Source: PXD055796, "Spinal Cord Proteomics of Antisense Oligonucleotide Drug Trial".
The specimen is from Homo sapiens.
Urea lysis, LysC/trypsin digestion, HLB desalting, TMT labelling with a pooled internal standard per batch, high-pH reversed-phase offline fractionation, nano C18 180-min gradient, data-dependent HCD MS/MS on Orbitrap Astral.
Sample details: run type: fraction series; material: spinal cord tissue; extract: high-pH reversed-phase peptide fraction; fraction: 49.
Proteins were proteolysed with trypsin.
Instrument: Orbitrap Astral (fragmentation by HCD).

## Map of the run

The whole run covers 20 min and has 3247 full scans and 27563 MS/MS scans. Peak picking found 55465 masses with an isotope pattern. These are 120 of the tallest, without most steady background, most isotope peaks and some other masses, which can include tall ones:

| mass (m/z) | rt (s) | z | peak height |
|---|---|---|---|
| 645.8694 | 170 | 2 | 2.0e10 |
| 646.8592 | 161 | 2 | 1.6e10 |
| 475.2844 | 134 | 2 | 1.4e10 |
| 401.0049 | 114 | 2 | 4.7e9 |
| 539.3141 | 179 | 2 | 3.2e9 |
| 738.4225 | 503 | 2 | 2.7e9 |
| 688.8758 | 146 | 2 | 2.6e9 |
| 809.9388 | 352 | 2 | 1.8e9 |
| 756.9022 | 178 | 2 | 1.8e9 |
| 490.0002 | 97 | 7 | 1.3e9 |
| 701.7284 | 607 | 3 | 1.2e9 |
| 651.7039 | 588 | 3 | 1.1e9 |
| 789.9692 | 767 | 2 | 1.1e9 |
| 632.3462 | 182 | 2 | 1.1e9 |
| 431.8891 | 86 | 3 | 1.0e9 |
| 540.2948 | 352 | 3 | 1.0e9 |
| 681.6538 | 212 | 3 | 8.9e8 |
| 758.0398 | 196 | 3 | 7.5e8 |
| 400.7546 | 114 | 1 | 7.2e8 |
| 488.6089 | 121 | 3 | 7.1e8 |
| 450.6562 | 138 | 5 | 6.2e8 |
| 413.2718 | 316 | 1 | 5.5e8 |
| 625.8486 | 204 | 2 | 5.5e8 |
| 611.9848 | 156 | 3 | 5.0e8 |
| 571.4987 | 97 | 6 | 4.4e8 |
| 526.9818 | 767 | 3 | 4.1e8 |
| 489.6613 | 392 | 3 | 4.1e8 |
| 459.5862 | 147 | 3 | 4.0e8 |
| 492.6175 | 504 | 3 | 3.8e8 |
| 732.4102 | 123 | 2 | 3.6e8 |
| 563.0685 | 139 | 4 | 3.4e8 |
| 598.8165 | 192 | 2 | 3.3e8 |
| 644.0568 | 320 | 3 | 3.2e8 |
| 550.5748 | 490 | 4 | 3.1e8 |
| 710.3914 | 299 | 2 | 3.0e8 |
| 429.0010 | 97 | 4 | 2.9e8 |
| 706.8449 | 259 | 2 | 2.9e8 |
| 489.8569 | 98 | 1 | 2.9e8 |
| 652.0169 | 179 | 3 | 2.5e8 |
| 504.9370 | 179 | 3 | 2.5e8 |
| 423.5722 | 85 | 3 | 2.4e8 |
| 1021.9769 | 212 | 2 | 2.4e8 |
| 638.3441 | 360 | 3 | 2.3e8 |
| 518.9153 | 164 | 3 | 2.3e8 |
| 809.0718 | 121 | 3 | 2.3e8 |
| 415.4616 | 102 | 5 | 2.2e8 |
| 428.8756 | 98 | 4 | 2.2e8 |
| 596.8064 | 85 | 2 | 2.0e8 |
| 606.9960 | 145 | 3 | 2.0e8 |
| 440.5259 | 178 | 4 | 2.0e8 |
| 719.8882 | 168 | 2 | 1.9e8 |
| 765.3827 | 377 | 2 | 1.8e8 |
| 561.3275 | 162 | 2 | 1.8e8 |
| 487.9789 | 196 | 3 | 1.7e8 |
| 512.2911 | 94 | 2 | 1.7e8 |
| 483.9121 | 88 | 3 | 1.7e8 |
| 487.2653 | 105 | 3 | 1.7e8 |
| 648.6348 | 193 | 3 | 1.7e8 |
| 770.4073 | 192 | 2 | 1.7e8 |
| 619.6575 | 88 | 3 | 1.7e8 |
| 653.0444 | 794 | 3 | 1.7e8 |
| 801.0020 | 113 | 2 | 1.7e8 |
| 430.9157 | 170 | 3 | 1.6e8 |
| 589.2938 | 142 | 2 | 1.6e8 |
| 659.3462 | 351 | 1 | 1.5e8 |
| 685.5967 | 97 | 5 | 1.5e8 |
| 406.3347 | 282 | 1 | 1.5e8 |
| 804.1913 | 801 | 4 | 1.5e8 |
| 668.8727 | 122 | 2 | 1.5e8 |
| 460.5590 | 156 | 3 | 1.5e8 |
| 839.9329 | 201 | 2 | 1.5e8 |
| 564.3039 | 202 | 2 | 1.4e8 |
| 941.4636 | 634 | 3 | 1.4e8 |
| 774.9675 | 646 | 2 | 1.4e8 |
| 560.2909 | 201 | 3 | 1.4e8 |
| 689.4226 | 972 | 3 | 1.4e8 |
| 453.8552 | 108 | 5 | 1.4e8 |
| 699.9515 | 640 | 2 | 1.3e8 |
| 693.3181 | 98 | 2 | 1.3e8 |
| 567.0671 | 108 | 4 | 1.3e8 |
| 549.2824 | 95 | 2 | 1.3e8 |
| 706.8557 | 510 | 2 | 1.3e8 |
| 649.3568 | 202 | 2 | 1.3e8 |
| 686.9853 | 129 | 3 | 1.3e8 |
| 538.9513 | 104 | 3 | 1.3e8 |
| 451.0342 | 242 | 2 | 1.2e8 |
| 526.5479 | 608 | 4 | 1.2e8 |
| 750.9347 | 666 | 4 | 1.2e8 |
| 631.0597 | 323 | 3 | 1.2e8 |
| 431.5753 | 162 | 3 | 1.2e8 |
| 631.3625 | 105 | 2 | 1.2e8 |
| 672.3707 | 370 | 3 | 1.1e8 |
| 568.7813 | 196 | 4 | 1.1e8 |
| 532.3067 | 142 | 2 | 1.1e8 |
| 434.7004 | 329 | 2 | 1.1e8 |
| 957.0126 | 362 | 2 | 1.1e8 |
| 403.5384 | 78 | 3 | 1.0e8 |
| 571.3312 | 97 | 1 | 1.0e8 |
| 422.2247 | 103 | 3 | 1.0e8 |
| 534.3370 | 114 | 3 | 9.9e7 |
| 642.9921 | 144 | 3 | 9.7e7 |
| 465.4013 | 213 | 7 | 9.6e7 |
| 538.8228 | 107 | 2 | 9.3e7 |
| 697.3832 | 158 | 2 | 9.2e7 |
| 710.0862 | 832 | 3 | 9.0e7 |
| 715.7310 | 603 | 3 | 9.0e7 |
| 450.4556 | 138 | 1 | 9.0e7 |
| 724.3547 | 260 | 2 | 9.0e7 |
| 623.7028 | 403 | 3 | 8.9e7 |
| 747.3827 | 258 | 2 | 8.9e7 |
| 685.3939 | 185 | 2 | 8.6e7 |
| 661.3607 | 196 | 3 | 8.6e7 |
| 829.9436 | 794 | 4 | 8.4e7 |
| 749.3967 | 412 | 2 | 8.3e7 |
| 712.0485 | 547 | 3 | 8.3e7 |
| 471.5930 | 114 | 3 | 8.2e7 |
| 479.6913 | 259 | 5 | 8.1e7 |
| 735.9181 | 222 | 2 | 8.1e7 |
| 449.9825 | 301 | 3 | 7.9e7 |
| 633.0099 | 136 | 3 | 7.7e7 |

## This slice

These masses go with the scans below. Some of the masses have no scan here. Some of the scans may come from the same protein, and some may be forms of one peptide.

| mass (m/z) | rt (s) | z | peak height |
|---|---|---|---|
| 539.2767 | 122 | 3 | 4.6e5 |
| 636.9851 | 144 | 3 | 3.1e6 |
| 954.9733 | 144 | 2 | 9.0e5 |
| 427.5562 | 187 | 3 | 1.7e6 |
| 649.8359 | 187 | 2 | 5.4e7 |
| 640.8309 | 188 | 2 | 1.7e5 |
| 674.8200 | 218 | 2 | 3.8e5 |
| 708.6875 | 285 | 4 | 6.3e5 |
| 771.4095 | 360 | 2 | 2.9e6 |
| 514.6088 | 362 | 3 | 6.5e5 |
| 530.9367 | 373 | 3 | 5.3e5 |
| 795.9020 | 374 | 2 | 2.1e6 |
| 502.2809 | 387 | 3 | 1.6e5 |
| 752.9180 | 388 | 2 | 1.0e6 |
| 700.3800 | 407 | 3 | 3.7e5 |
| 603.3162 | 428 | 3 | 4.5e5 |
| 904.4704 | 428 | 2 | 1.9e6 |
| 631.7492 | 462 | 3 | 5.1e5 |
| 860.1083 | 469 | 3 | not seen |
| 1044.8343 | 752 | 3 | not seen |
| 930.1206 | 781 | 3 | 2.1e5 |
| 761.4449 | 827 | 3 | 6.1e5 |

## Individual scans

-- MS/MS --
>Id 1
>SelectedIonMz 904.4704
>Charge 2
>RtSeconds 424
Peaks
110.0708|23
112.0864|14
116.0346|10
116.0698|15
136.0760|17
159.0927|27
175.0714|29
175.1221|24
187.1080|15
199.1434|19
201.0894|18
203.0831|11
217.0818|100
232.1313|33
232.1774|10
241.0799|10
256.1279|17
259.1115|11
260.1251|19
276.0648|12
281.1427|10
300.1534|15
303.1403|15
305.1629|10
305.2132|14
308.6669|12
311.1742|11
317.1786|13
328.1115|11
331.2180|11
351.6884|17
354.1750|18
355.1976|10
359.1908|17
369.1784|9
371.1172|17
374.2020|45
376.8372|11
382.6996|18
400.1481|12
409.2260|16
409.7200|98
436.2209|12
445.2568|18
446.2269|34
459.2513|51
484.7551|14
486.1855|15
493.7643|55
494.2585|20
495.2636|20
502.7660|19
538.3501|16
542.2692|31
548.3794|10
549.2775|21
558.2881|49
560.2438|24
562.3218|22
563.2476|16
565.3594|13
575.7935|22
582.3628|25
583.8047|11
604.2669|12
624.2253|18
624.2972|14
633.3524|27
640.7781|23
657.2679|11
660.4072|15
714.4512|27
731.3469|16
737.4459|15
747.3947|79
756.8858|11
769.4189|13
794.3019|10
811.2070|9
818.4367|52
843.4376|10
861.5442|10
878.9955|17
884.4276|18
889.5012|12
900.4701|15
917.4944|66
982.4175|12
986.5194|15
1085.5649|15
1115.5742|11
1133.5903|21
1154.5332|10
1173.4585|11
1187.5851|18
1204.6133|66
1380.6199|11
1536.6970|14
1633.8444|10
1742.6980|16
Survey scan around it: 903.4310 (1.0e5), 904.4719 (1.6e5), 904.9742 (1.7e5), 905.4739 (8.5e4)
Putative peptide: [+304.2071]-EQANAVSEAVVSSVN, probability 0.99
Peak annotations: 232.13 is y2+; 562.32 is b2+; 633.35 is b3+; 747.39 is b4+; 818.44 is b5+; 917.49 is b6+; 1133.59 is b8+; 1204.61 is b9+; 116.03 is y1-NH3+; 900.47 is b6-NH3+; 986.52 is b7-H2O+; 1115.57 is b8-H2O+; 1187.59 is b9-NH3+; 300.15 is internal EAV; 305.21 is tag ion

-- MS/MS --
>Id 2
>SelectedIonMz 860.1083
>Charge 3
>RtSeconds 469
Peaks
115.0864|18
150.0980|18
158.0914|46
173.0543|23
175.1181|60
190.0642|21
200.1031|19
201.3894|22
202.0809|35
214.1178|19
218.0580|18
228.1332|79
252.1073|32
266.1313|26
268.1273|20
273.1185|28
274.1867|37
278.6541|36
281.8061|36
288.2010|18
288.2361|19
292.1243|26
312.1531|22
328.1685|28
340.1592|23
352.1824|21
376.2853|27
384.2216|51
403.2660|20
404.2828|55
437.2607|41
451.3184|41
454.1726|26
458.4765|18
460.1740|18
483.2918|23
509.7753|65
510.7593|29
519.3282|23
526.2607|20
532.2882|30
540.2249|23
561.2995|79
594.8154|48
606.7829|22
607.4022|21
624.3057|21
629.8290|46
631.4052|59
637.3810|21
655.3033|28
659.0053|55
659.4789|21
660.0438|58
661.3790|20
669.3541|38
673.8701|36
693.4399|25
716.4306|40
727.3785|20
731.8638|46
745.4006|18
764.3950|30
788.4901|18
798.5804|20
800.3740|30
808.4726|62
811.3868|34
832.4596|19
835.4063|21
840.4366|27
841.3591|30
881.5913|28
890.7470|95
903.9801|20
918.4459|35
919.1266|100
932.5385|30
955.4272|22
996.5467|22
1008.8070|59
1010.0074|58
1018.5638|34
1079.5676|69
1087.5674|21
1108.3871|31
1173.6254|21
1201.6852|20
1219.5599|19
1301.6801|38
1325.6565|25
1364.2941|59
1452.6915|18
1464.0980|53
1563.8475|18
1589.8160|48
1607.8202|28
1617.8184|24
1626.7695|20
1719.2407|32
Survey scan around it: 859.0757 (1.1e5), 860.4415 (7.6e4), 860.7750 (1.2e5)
Putative peptide: [+304.2071]-VQVNSEGC[+57.0215]VQGVVLEDGTEVR, probability 0.99
Peak annotations: 175.12 is y1+; 274.19 is y2+; 561.30 is y5+; 918.45 is y8+; 1173.63 is y11+; 1301.68 is y12+; 1617.82 is y15+; 404.28 is b1+; 631.41 is b3+; 1018.56 is b7+; 158.09 is y1-NH3+; 376.29 is a1+

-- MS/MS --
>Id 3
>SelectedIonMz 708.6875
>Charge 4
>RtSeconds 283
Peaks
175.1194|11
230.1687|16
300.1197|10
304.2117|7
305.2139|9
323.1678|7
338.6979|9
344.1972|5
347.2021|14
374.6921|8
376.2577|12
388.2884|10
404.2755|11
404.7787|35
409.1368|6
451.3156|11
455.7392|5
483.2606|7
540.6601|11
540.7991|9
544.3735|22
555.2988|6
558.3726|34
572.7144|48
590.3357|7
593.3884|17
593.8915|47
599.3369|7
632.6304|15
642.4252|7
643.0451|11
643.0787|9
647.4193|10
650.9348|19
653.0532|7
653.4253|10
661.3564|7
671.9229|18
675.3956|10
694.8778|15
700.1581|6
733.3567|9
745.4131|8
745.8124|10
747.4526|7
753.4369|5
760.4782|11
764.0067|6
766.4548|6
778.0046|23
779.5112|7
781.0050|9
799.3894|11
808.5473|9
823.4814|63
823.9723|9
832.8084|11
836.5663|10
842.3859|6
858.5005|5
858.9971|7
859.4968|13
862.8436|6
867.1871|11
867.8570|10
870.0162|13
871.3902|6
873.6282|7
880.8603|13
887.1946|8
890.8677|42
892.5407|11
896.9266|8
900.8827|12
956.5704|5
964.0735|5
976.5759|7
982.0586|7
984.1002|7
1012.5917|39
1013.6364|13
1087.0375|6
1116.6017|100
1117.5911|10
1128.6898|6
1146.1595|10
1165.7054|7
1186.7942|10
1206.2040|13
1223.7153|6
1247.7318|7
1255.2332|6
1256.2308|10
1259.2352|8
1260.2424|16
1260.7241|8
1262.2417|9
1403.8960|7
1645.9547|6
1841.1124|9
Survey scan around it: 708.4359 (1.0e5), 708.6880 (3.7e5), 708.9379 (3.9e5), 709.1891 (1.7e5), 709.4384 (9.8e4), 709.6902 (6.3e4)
Putative peptide: [+304.2071]-AK[+304.2071]PPLAPK[+304.2071]PGTTVASGVTAR, probability 0.99
Peak annotations: 175.12 is y1+; 347.20 is y3+; 661.36 is y7+; 1116.60 is y12+; 1645.95 is y14+; 823.48 is y14++; 859.00 is y15++; 964.07 is y17++; 643.05 is y17+++; 1012.59 is y18++; 675.40 is y18+++; 376.26 is b1+; 808.55 is b2+; 404.78 is b2++; 558.37 is b5++; 1186.79 is b6+; 593.89 is b6++; 642.43 is b7++; 572.71 is b8+++; 305.21 is tag ion; 859.50 is y15++ iso1

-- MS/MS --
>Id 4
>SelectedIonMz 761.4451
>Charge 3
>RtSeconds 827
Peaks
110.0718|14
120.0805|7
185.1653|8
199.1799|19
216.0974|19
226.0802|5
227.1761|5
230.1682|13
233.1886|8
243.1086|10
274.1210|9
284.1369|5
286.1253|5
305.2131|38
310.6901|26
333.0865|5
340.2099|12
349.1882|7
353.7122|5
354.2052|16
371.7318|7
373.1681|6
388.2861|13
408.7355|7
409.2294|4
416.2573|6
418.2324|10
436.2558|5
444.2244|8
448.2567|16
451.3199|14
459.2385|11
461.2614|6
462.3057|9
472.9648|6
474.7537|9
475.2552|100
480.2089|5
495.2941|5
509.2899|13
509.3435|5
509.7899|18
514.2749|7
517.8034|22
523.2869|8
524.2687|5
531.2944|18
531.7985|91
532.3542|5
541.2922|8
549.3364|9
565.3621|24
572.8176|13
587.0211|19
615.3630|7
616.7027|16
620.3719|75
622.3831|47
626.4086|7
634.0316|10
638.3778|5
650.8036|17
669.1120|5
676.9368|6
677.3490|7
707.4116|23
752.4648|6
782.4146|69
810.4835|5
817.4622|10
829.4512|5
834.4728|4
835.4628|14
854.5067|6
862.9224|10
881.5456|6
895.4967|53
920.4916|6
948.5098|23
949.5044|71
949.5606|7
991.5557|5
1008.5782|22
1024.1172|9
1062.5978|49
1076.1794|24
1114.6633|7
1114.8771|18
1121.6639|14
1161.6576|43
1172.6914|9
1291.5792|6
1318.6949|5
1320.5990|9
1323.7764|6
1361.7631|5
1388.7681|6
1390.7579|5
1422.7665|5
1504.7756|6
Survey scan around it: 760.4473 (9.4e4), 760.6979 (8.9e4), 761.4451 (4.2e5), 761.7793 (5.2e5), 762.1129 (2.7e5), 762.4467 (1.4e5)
Putative peptide: [+304.2071]-MLASQNIVIILC[+57.0215]GNK[+304.2071], probability 0.99
Peak annotations: 451.32 is y1+; 565.36 is y2+; 622.38 is y3+; 782.41 is y4+; 895.50 is y5+; 448.26 is y5++; 1008.58 is y6+; 1121.66 is y7+; 436.26 is b1+; 549.34 is b2+; 620.37 is b3+; 707.41 is b4+; 835.46 is b5+; 949.50 is b6+; 1062.60 is b7+; 1161.66 is b8+; 991.56 is y6-NH3+; 817.46 is b5-H2O+; 444.22 is internal ILC[+57.0215]G; 305.21 is tag ion

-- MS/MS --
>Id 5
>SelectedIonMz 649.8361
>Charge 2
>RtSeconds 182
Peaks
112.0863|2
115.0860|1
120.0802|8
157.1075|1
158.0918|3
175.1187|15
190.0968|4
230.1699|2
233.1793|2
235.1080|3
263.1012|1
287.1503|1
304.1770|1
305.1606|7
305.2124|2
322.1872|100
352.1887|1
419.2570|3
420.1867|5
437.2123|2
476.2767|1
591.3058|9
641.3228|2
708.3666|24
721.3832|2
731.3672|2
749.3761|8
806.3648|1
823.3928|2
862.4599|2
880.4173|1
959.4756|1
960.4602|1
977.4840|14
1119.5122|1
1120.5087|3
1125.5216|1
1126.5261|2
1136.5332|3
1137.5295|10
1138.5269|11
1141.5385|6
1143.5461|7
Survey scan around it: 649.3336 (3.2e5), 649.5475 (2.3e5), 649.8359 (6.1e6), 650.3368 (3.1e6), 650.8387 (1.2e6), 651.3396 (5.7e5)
Putative peptide: [+304.2071]-NGDGTIDFR, probability 0.99
Peak annotations: 175.12 is y1+; 322.19 is y2+; 437.21 is y3+; 708.37 is y6+; 823.39 is y7+; 880.42 is y8+; 419.26 is b1+; 476.28 is b2+; 591.31 is b3+; 749.38 is b5+; 862.46 is b6+; 977.48 is b7+; 157.11 is y1-H2O+; 158.09 is y1-NH3+; 304.18 is y2-H2O+; 305.16 is y2-NH3+; 420.19 is y3-NH3+; 806.36 is y7-NH3+; 731.37 is b5-H2O+; 959.48 is b7-H2O+; 960.46 is b7-NH3+; 721.38 is a5+; 641.32 is precursor-NH3++; 235.11 is internal DF-CO; 263.10 is internal DF; 112.09 is R-NH3 immonium; 120.08 is F immonium; 305.21 is tag ion

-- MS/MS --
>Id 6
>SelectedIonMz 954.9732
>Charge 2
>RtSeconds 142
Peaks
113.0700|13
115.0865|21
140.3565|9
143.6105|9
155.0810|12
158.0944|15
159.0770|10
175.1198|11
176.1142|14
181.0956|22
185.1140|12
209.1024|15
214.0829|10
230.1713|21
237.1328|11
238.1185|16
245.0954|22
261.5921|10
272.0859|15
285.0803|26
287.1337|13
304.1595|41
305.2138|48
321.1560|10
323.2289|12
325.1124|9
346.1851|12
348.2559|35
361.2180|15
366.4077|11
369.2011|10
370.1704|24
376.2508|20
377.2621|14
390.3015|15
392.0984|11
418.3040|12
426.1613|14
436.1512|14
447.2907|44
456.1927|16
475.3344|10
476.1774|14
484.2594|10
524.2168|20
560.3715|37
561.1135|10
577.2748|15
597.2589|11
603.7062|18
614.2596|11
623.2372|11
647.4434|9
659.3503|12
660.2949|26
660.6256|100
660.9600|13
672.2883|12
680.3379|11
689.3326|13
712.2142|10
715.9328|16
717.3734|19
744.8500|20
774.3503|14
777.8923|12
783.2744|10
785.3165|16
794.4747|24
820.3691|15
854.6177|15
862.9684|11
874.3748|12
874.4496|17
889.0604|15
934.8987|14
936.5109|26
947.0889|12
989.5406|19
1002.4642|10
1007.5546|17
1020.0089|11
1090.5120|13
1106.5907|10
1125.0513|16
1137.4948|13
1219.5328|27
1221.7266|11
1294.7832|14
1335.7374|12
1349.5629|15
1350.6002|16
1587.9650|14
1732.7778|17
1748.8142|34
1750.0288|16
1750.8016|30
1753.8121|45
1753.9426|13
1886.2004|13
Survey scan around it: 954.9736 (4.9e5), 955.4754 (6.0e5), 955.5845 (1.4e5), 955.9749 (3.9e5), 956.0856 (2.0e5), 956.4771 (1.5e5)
Putative peptide: [+304.2071]-AALMESQGQQQEER, probability 0.99
Peak annotations: 175.12 is y1+; 304.16 is y2+; 689.33 is y5+; 1002.46 is y8+; 1349.56 is y11+; 376.25 is b1+; 447.29 is b2+; 560.37 is b3+; 158.09 is y1-NH3+; 287.13 is y2-NH3+; 672.29 is y5-NH3+; 348.26 is a1+; 305.21 is tag ion

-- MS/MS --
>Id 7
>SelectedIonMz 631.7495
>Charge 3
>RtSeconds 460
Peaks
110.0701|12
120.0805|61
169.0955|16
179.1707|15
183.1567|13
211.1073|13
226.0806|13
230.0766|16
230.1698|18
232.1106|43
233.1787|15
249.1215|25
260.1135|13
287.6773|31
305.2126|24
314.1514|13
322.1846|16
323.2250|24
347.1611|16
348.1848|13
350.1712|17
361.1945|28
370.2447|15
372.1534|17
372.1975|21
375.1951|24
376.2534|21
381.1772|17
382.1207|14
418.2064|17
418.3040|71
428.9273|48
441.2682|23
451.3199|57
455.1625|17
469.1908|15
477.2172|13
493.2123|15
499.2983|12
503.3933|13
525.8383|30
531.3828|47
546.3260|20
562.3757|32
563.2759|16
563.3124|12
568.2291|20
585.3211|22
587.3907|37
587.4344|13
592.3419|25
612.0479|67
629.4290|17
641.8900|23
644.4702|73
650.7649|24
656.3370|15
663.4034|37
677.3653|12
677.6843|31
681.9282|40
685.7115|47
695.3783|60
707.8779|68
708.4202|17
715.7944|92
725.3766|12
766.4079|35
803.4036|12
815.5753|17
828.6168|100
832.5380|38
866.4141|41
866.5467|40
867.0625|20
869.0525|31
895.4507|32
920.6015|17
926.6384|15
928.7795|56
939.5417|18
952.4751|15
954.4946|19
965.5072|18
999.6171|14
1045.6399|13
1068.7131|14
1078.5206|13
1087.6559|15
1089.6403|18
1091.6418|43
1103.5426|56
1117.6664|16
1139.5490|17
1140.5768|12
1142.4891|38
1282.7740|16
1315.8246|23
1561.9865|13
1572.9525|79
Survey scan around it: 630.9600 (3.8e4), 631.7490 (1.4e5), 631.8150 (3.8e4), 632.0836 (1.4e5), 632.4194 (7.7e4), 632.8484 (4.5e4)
Putative peptide: [+304.2071]-LLLPGK[+304.2071]PDK[+304.2071], probability 0.90
Peak annotations: 451.32 is y1+; 663.40 is y3+; 681.93 is y7++; 418.30 is b1+; 531.38 is b2+; 644.47 is b3+; 503.39 is a2+; 305.21 is tag ion

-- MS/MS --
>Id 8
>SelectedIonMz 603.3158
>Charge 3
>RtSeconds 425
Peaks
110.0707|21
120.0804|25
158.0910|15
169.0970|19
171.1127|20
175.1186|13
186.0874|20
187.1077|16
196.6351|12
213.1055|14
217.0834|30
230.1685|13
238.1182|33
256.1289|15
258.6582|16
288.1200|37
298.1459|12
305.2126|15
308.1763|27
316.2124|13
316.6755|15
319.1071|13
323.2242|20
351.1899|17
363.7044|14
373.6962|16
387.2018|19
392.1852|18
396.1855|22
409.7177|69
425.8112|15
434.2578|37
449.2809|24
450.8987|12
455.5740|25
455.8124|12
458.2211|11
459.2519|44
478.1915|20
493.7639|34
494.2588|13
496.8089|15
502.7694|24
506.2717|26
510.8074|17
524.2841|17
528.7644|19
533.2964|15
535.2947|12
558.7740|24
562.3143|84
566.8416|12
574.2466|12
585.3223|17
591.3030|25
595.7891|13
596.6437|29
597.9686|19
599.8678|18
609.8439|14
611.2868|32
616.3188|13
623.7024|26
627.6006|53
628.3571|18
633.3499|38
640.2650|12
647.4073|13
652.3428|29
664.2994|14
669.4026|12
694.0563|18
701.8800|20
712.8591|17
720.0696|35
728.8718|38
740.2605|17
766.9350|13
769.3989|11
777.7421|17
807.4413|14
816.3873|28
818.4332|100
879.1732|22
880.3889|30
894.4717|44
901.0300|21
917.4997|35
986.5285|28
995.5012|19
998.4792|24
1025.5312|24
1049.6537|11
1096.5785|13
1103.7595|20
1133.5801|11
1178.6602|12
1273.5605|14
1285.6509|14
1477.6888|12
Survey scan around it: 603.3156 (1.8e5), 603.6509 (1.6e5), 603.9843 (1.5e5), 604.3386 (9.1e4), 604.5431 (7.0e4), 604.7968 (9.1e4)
The same neutral mass as scan 1, in a different charge state and at about the same time. Shared peaks include scan 1's b2+, b3+, b5+, b6+ and b8+.
Putative peptide: [+304.2071]-EQANAVSEAVVSSVN, probability 0.80
Peak annotations: 434.26 is b1+; 562.31 is b2+; 633.35 is b3+; 818.43 is b5+; 917.50 is b6+; 1133.58 is b8+; 616.32 is b3-NH3+; 986.53 is b7-H2O+; 305.21 is tag ion

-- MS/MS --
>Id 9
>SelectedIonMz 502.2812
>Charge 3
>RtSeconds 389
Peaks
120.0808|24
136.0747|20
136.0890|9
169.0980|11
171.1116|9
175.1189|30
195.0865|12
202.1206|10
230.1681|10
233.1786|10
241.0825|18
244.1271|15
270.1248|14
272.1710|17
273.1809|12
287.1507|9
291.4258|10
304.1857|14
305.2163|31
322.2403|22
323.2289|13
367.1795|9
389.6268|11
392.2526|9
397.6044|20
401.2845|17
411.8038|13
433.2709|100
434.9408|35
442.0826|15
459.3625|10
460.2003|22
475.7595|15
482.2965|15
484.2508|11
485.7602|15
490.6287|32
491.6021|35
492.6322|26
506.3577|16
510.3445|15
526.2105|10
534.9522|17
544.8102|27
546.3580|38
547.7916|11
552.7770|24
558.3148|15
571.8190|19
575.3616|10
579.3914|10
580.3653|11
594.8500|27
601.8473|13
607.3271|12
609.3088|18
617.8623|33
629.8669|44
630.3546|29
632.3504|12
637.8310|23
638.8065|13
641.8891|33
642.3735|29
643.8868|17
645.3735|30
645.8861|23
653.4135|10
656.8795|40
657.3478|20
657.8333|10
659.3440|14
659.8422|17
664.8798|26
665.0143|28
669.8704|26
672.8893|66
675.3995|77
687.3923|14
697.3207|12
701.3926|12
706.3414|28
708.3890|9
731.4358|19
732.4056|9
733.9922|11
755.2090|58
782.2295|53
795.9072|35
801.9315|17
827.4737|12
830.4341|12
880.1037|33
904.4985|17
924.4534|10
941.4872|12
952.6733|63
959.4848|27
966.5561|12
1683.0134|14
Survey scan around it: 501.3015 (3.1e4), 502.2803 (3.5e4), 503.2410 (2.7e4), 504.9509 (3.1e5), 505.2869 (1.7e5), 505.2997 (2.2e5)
Putative peptide: [+304.2071]-QLEEANDLLR, probability 0.99
Peak annotations: 175.12 is y1+; 401.28 is y3+; 630.35 is y5+; 701.39 is y6+; 830.43 is y7+; 959.48 is y8+; 433.27 is b1+; 546.36 is b2+; 675.40 is b3+; 305.22 is tag ion

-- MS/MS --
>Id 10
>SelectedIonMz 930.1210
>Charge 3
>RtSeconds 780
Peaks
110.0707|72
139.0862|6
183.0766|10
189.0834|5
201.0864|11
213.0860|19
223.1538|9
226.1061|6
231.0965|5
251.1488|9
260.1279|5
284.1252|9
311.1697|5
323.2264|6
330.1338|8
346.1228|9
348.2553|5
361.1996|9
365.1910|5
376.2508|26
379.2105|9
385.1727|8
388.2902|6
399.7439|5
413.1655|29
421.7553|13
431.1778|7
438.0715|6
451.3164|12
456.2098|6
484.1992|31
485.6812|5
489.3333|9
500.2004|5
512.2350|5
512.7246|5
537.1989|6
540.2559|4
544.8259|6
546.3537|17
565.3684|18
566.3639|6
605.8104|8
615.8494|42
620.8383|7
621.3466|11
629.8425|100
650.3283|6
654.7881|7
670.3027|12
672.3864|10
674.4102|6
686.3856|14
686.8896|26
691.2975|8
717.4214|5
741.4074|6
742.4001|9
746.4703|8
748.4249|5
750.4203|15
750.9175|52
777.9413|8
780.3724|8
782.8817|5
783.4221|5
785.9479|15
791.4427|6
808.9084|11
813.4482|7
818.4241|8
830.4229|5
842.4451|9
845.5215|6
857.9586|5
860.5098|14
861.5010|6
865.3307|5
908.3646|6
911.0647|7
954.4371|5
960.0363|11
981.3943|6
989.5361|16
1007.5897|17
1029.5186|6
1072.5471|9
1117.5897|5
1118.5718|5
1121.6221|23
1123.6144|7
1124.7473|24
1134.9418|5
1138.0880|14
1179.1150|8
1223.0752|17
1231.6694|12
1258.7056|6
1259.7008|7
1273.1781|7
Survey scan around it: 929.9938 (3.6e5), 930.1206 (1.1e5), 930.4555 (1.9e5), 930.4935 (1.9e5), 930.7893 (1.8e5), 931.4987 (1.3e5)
Putative peptide: [+42.0106]-SAETASGPTEDQVEILEYNFNK[+304.2071], probability 0.90
Peak annotations: 451.32 is y1+; 565.37 is y2+; 989.54 is y5+; 1118.57 is y6+; 1231.67 is y7+; 201.09 is b2+; 330.13 is b3+; 431.18 is b4+; 777.94 is y10-H2O++; 842.45 is y11-NH3++; 183.08 is b2-H2O+; 413.17 is b4-H2O+; 484.20 is b5-H2O+

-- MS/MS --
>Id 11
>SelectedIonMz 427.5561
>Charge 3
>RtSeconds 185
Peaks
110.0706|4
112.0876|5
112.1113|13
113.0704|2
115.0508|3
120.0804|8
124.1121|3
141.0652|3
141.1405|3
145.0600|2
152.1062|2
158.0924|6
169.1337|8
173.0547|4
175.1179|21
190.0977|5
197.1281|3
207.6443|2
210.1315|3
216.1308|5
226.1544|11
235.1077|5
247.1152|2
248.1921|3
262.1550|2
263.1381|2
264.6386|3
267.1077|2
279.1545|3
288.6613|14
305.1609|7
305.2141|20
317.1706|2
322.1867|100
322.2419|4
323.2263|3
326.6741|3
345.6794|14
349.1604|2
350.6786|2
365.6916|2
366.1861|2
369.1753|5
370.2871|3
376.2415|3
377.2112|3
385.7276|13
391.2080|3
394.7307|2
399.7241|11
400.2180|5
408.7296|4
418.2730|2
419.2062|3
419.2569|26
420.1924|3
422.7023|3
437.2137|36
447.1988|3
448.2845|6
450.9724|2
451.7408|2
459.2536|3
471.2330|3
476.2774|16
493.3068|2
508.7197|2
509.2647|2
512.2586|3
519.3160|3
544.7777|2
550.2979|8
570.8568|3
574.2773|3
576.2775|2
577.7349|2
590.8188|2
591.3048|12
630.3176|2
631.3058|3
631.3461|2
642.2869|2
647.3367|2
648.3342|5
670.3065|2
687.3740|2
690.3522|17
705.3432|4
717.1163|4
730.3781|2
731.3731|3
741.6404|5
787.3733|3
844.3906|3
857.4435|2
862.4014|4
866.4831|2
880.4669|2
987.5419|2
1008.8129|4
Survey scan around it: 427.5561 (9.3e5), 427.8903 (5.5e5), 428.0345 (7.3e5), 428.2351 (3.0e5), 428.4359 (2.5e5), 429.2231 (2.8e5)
Compared with scan 5, this peptide measures about 18.01 Da lighter. Recurring here: scan 5's b1+, b2+, b3+, y1+, y2+ and y3+. Shifted by that mass: scan 5's y6+ to 690.35, y8+ to 862.40.
Putative peptide: [+304.2071]-NGDGT[-18.0106]IDFR, probability 0.90
Peak annotations: 175.12 is y1+; 322.19 is y2+; 437.21 is y3+; 550.30 is y4+; 317.17 is y5++; 690.35 is y6+; 345.68 is y6++; 862.40 is y8+; 419.26 is b1+; 476.28 is b2+; 591.30 is b3+; 158.09 is y1-NH3+; 305.16 is y2-NH3+; 419.21 is y3-H2O+; 787.37 is y7-H2O+; 844.39 is y8-H2O+; 422.70 is y8-H2O++; 459.25 is b2-NH3+; 574.28 is b3-NH3+; 630.32 is b4-H2O+; 631.31 is b4-NH3+; 448.28 is a2+; 113.07 is internal GT[-18.0106]-CO; 141.07 is internal GT[-18.0106]; 145.06 is internal GD-CO; 169.13 is internal T[-18.0106]I-CO; 173.05 is internal GD; 197.13 is internal T[-18.0106]I; 369.18 is internal DGT[-18.0106]I; 112.09 is R-NH3 immonium; 120.08 is F immonium; 305.21 is tag ion

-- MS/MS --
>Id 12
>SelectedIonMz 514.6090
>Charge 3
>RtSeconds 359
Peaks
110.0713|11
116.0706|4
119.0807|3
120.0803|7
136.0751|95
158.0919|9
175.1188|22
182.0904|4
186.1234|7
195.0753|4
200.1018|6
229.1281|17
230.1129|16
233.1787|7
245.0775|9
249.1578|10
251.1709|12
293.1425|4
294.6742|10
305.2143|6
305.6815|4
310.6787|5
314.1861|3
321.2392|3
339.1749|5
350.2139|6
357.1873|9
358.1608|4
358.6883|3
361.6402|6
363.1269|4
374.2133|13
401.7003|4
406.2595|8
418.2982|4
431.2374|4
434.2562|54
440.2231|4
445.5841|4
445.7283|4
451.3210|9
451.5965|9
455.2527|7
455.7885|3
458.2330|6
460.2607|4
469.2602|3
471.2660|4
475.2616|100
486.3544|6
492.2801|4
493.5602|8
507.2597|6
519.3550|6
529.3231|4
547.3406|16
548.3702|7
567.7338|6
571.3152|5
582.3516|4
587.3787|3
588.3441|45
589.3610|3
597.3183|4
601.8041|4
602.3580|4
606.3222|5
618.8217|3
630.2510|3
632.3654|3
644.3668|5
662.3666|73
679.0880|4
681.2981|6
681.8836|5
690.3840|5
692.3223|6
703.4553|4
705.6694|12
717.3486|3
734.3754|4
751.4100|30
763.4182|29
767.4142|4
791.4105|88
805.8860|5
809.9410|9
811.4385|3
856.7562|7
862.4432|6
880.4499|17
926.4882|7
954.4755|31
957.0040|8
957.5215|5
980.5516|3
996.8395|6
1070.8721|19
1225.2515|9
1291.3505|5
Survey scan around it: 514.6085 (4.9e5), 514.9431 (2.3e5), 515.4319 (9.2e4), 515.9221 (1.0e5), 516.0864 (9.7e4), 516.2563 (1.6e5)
Putative peptide: [+304.2071]-EIDEYITQAR, probability 0.99
Peak annotations: 175.12 is y1+; 374.21 is y3+; 475.26 is y4+; 588.34 is y5+; 294.67 is y5++; 751.41 is y6+; 880.45 is y7+; 434.26 is b1+; 547.34 is b2+; 662.37 is b3+; 791.41 is b4+; 954.48 is b5+; 158.09 is y1-NH3+; 229.13 is y2-NH3+; 357.19 is y3-NH3+; 458.23 is y4-NH3+; 571.32 is y5-NH3+; 734.38 is y6-NH3+; 862.44 is y7-H2O+; 406.26 is a1+; 763.42 is a4+; 200.10 is internal QA; 230.11 is internal TQ; 245.08 is internal DE; 358.16 is internal IDE; 136.08 is Y immonium; 305.21 is tag ion

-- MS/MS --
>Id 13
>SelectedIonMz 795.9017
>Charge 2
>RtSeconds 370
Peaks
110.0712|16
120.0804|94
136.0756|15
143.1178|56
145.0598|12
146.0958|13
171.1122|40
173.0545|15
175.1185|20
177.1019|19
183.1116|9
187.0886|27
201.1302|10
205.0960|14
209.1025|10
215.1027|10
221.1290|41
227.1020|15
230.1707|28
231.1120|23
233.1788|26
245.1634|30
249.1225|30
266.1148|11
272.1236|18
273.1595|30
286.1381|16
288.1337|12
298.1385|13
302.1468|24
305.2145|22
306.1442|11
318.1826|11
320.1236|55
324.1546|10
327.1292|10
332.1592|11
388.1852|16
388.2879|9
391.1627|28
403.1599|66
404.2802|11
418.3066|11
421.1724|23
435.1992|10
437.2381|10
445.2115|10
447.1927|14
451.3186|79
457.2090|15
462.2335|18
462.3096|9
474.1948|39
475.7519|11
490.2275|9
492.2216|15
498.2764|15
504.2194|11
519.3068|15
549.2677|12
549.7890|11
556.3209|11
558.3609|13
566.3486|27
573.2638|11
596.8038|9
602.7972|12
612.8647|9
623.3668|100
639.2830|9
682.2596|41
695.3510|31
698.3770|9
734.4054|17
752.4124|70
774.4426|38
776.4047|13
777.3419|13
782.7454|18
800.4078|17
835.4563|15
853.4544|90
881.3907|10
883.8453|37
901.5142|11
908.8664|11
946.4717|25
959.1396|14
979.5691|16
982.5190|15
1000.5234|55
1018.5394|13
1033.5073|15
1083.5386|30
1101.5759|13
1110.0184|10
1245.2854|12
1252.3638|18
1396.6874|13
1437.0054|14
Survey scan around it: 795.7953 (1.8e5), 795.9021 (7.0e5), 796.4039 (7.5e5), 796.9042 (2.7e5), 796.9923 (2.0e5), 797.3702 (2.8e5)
Putative peptide: AVDGFTFTEGDK[+304.2071], probability 0.99
Peak annotations: 451.32 is y1+; 566.35 is y2+; 623.37 is y3+; 752.41 is y4+; 853.45 is y5+; 1000.52 is y6+; 1101.58 is y7+; 171.11 is b2+; 286.14 is b3+; 490.23 is b5+; 982.52 is y6-H2O+; 573.26 is b6-H2O+; 143.12 is a2+; 462.23 is a5+; 272.12 is internal VDG; 288.13 is internal GFT-H2O; 306.14 is internal GFT; 320.12 is internal DGF; 421.17 is internal DGFT; 120.08 is F immonium; 305.21 is tag ion

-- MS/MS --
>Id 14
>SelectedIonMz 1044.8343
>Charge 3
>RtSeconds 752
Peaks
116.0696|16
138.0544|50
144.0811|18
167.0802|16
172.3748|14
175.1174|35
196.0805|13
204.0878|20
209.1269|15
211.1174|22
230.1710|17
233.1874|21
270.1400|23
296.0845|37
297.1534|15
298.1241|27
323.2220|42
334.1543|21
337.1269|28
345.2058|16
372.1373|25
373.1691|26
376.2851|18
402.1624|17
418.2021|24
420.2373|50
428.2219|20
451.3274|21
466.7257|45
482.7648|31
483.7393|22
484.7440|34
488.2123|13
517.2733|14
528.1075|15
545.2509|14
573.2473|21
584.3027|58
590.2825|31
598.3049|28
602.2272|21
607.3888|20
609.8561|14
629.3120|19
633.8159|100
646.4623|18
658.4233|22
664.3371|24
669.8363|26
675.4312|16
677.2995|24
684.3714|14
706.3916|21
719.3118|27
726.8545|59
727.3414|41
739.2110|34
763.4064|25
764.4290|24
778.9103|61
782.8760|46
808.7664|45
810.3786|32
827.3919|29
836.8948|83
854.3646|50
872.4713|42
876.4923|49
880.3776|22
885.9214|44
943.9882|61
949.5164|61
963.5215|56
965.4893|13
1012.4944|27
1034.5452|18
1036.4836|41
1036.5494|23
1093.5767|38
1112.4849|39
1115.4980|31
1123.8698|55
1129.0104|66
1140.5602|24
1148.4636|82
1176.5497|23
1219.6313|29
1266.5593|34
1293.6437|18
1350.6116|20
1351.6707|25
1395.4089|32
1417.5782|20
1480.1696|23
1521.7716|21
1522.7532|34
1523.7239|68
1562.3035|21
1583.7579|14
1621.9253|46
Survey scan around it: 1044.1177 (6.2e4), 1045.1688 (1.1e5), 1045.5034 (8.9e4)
Putative peptide: [+304.2071]-REDFDVEAADSAGNC[+57.0215]LDSLVFVAGDR, probability 0.90
Peak annotations: 175.12 is y1+; 418.20 is y4+; 517.27 is y5+; 664.34 is y6+; 763.41 is y7+; 876.49 is y8+; 963.52 is y9+; 1351.67 is y12+; 1522.75 is y14+; 598.30 is b7++; 633.82 is b8++; 726.85 is b10++; 1129.01 is b18++; 1176.55 is b19-H2O++

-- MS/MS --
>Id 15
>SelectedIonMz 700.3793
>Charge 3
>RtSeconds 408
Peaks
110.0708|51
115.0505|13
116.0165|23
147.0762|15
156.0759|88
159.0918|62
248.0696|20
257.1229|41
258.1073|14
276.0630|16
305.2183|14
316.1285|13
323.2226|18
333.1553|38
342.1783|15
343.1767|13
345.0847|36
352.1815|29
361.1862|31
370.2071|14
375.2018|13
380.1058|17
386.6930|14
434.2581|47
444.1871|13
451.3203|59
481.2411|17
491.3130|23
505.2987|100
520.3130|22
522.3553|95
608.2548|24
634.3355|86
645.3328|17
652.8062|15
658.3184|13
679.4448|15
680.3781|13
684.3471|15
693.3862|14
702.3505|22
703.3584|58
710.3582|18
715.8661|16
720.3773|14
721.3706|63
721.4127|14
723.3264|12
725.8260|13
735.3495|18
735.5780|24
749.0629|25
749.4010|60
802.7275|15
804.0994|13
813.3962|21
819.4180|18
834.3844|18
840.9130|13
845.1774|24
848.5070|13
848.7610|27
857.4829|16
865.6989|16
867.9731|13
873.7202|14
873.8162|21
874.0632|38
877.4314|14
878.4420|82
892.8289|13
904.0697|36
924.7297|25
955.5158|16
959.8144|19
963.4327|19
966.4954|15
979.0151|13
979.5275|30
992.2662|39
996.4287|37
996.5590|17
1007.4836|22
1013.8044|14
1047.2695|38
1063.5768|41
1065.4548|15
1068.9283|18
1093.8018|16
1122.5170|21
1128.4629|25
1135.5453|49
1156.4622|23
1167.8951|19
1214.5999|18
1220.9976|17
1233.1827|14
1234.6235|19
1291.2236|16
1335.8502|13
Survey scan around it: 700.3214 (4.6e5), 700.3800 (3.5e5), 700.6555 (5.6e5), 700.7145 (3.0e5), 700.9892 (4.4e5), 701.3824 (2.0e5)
Putative peptide: [+304.2071]-SVEEEEQ[+0.9840]VWRAK[+304.2071], probability 0.65 or [+304.2071]-SVEEEEQVWRAK[+304.2071] isolated at M+1, probability 0.25
Peak annotations for the leading candidate: 451.32 is y1+; 522.36 is y2+; 491.31 is b2+; 749.40 is b4+; 878.44 is b5+; 1007.48 is b6+; 159.09 is W immonium

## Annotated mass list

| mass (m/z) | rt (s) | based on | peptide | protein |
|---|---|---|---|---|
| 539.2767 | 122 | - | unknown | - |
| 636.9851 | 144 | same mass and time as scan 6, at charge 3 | [+304.2071]-AALMESQGQQQEER | NUMA1 |
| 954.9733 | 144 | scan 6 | [+304.2071]-AALMESQGQQQEER | NUMA1 |
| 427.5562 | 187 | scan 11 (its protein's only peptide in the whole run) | [+304.2071]-NGDGT[-18.0106]IDFR | HPCAL1 (or a close relative) (rests on one peptide) |
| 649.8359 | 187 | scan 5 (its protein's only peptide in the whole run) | [+304.2071]-NGDGTIDFR | HPCAL1 (or a close relative) (rests on one peptide) |
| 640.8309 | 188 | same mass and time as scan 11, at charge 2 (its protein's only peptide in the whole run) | [+304.2071]-NGDGT[-18.0106]IDFR | HPCAL1 (or a close relative) (rests on one peptide) |
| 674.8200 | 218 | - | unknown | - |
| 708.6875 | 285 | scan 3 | [+304.2071]-AK[+304.2071]PPLAPK[+304.2071]PGTTVASGVTAR | TBC1D10B |
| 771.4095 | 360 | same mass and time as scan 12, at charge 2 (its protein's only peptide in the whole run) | [+304.2071]-EIDEYITQAR | REEP2 (rests on one peptide) |
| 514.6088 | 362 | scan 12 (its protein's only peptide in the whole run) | [+304.2071]-EIDEYITQAR | REEP2 (rests on one peptide) |
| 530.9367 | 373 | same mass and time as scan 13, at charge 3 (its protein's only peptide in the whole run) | AVDGFTFTEGDK[+304.2071] | NCAM2 (rests on one peptide) |
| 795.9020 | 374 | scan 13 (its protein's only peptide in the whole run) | AVDGFTFTEGDK[+304.2071] | NCAM2 (rests on one peptide) |
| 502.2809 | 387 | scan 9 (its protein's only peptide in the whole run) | [+304.2071]-QLEEANDLLR | ROCK1 (rests on one peptide) |
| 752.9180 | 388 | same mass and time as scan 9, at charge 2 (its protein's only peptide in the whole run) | [+304.2071]-QLEEANDLLR | ROCK1 (rests on one peptide) |
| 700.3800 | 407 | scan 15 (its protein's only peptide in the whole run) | [+304.2071]-SVEEEEQ[+0.9840]VWRAK[+304.2071] (uncertain) | RRBP1 (rests on one peptide) |
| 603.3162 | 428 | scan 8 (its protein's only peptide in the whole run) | [+304.2071]-EQANAVSEAVVSSVN (uncertain) | SNCG, if the peptide is right (rests on one peptide) |
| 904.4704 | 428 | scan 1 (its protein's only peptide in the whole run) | [+304.2071]-EQANAVSEAVVSSVN | SNCG (rests on one peptide) |
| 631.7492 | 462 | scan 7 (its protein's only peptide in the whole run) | [+304.2071]-LLLPGK[+304.2071]PDK[+304.2071] | ARHGEF10L (rests on one peptide) |
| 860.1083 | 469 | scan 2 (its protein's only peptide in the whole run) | [+304.2071]-VQVNSEGC[+57.0215]VQGVVLEDGTEVR | PYROXD2 (rests on one peptide) |
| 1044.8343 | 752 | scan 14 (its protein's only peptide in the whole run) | [+304.2071]-REDFDVEAADSAGNC[+57.0215]LDSLVFVAGDR | C1S (rests on one peptide) |
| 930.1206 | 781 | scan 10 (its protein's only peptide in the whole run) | [+42.0106]-SAETASGPTEDQVEILEYNFNK[+304.2071] | HOPX (rests on one peptide) |
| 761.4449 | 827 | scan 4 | [+304.2071]-MLASQNIVIILC[+57.0215]GNK[+304.2071] | RAB4A |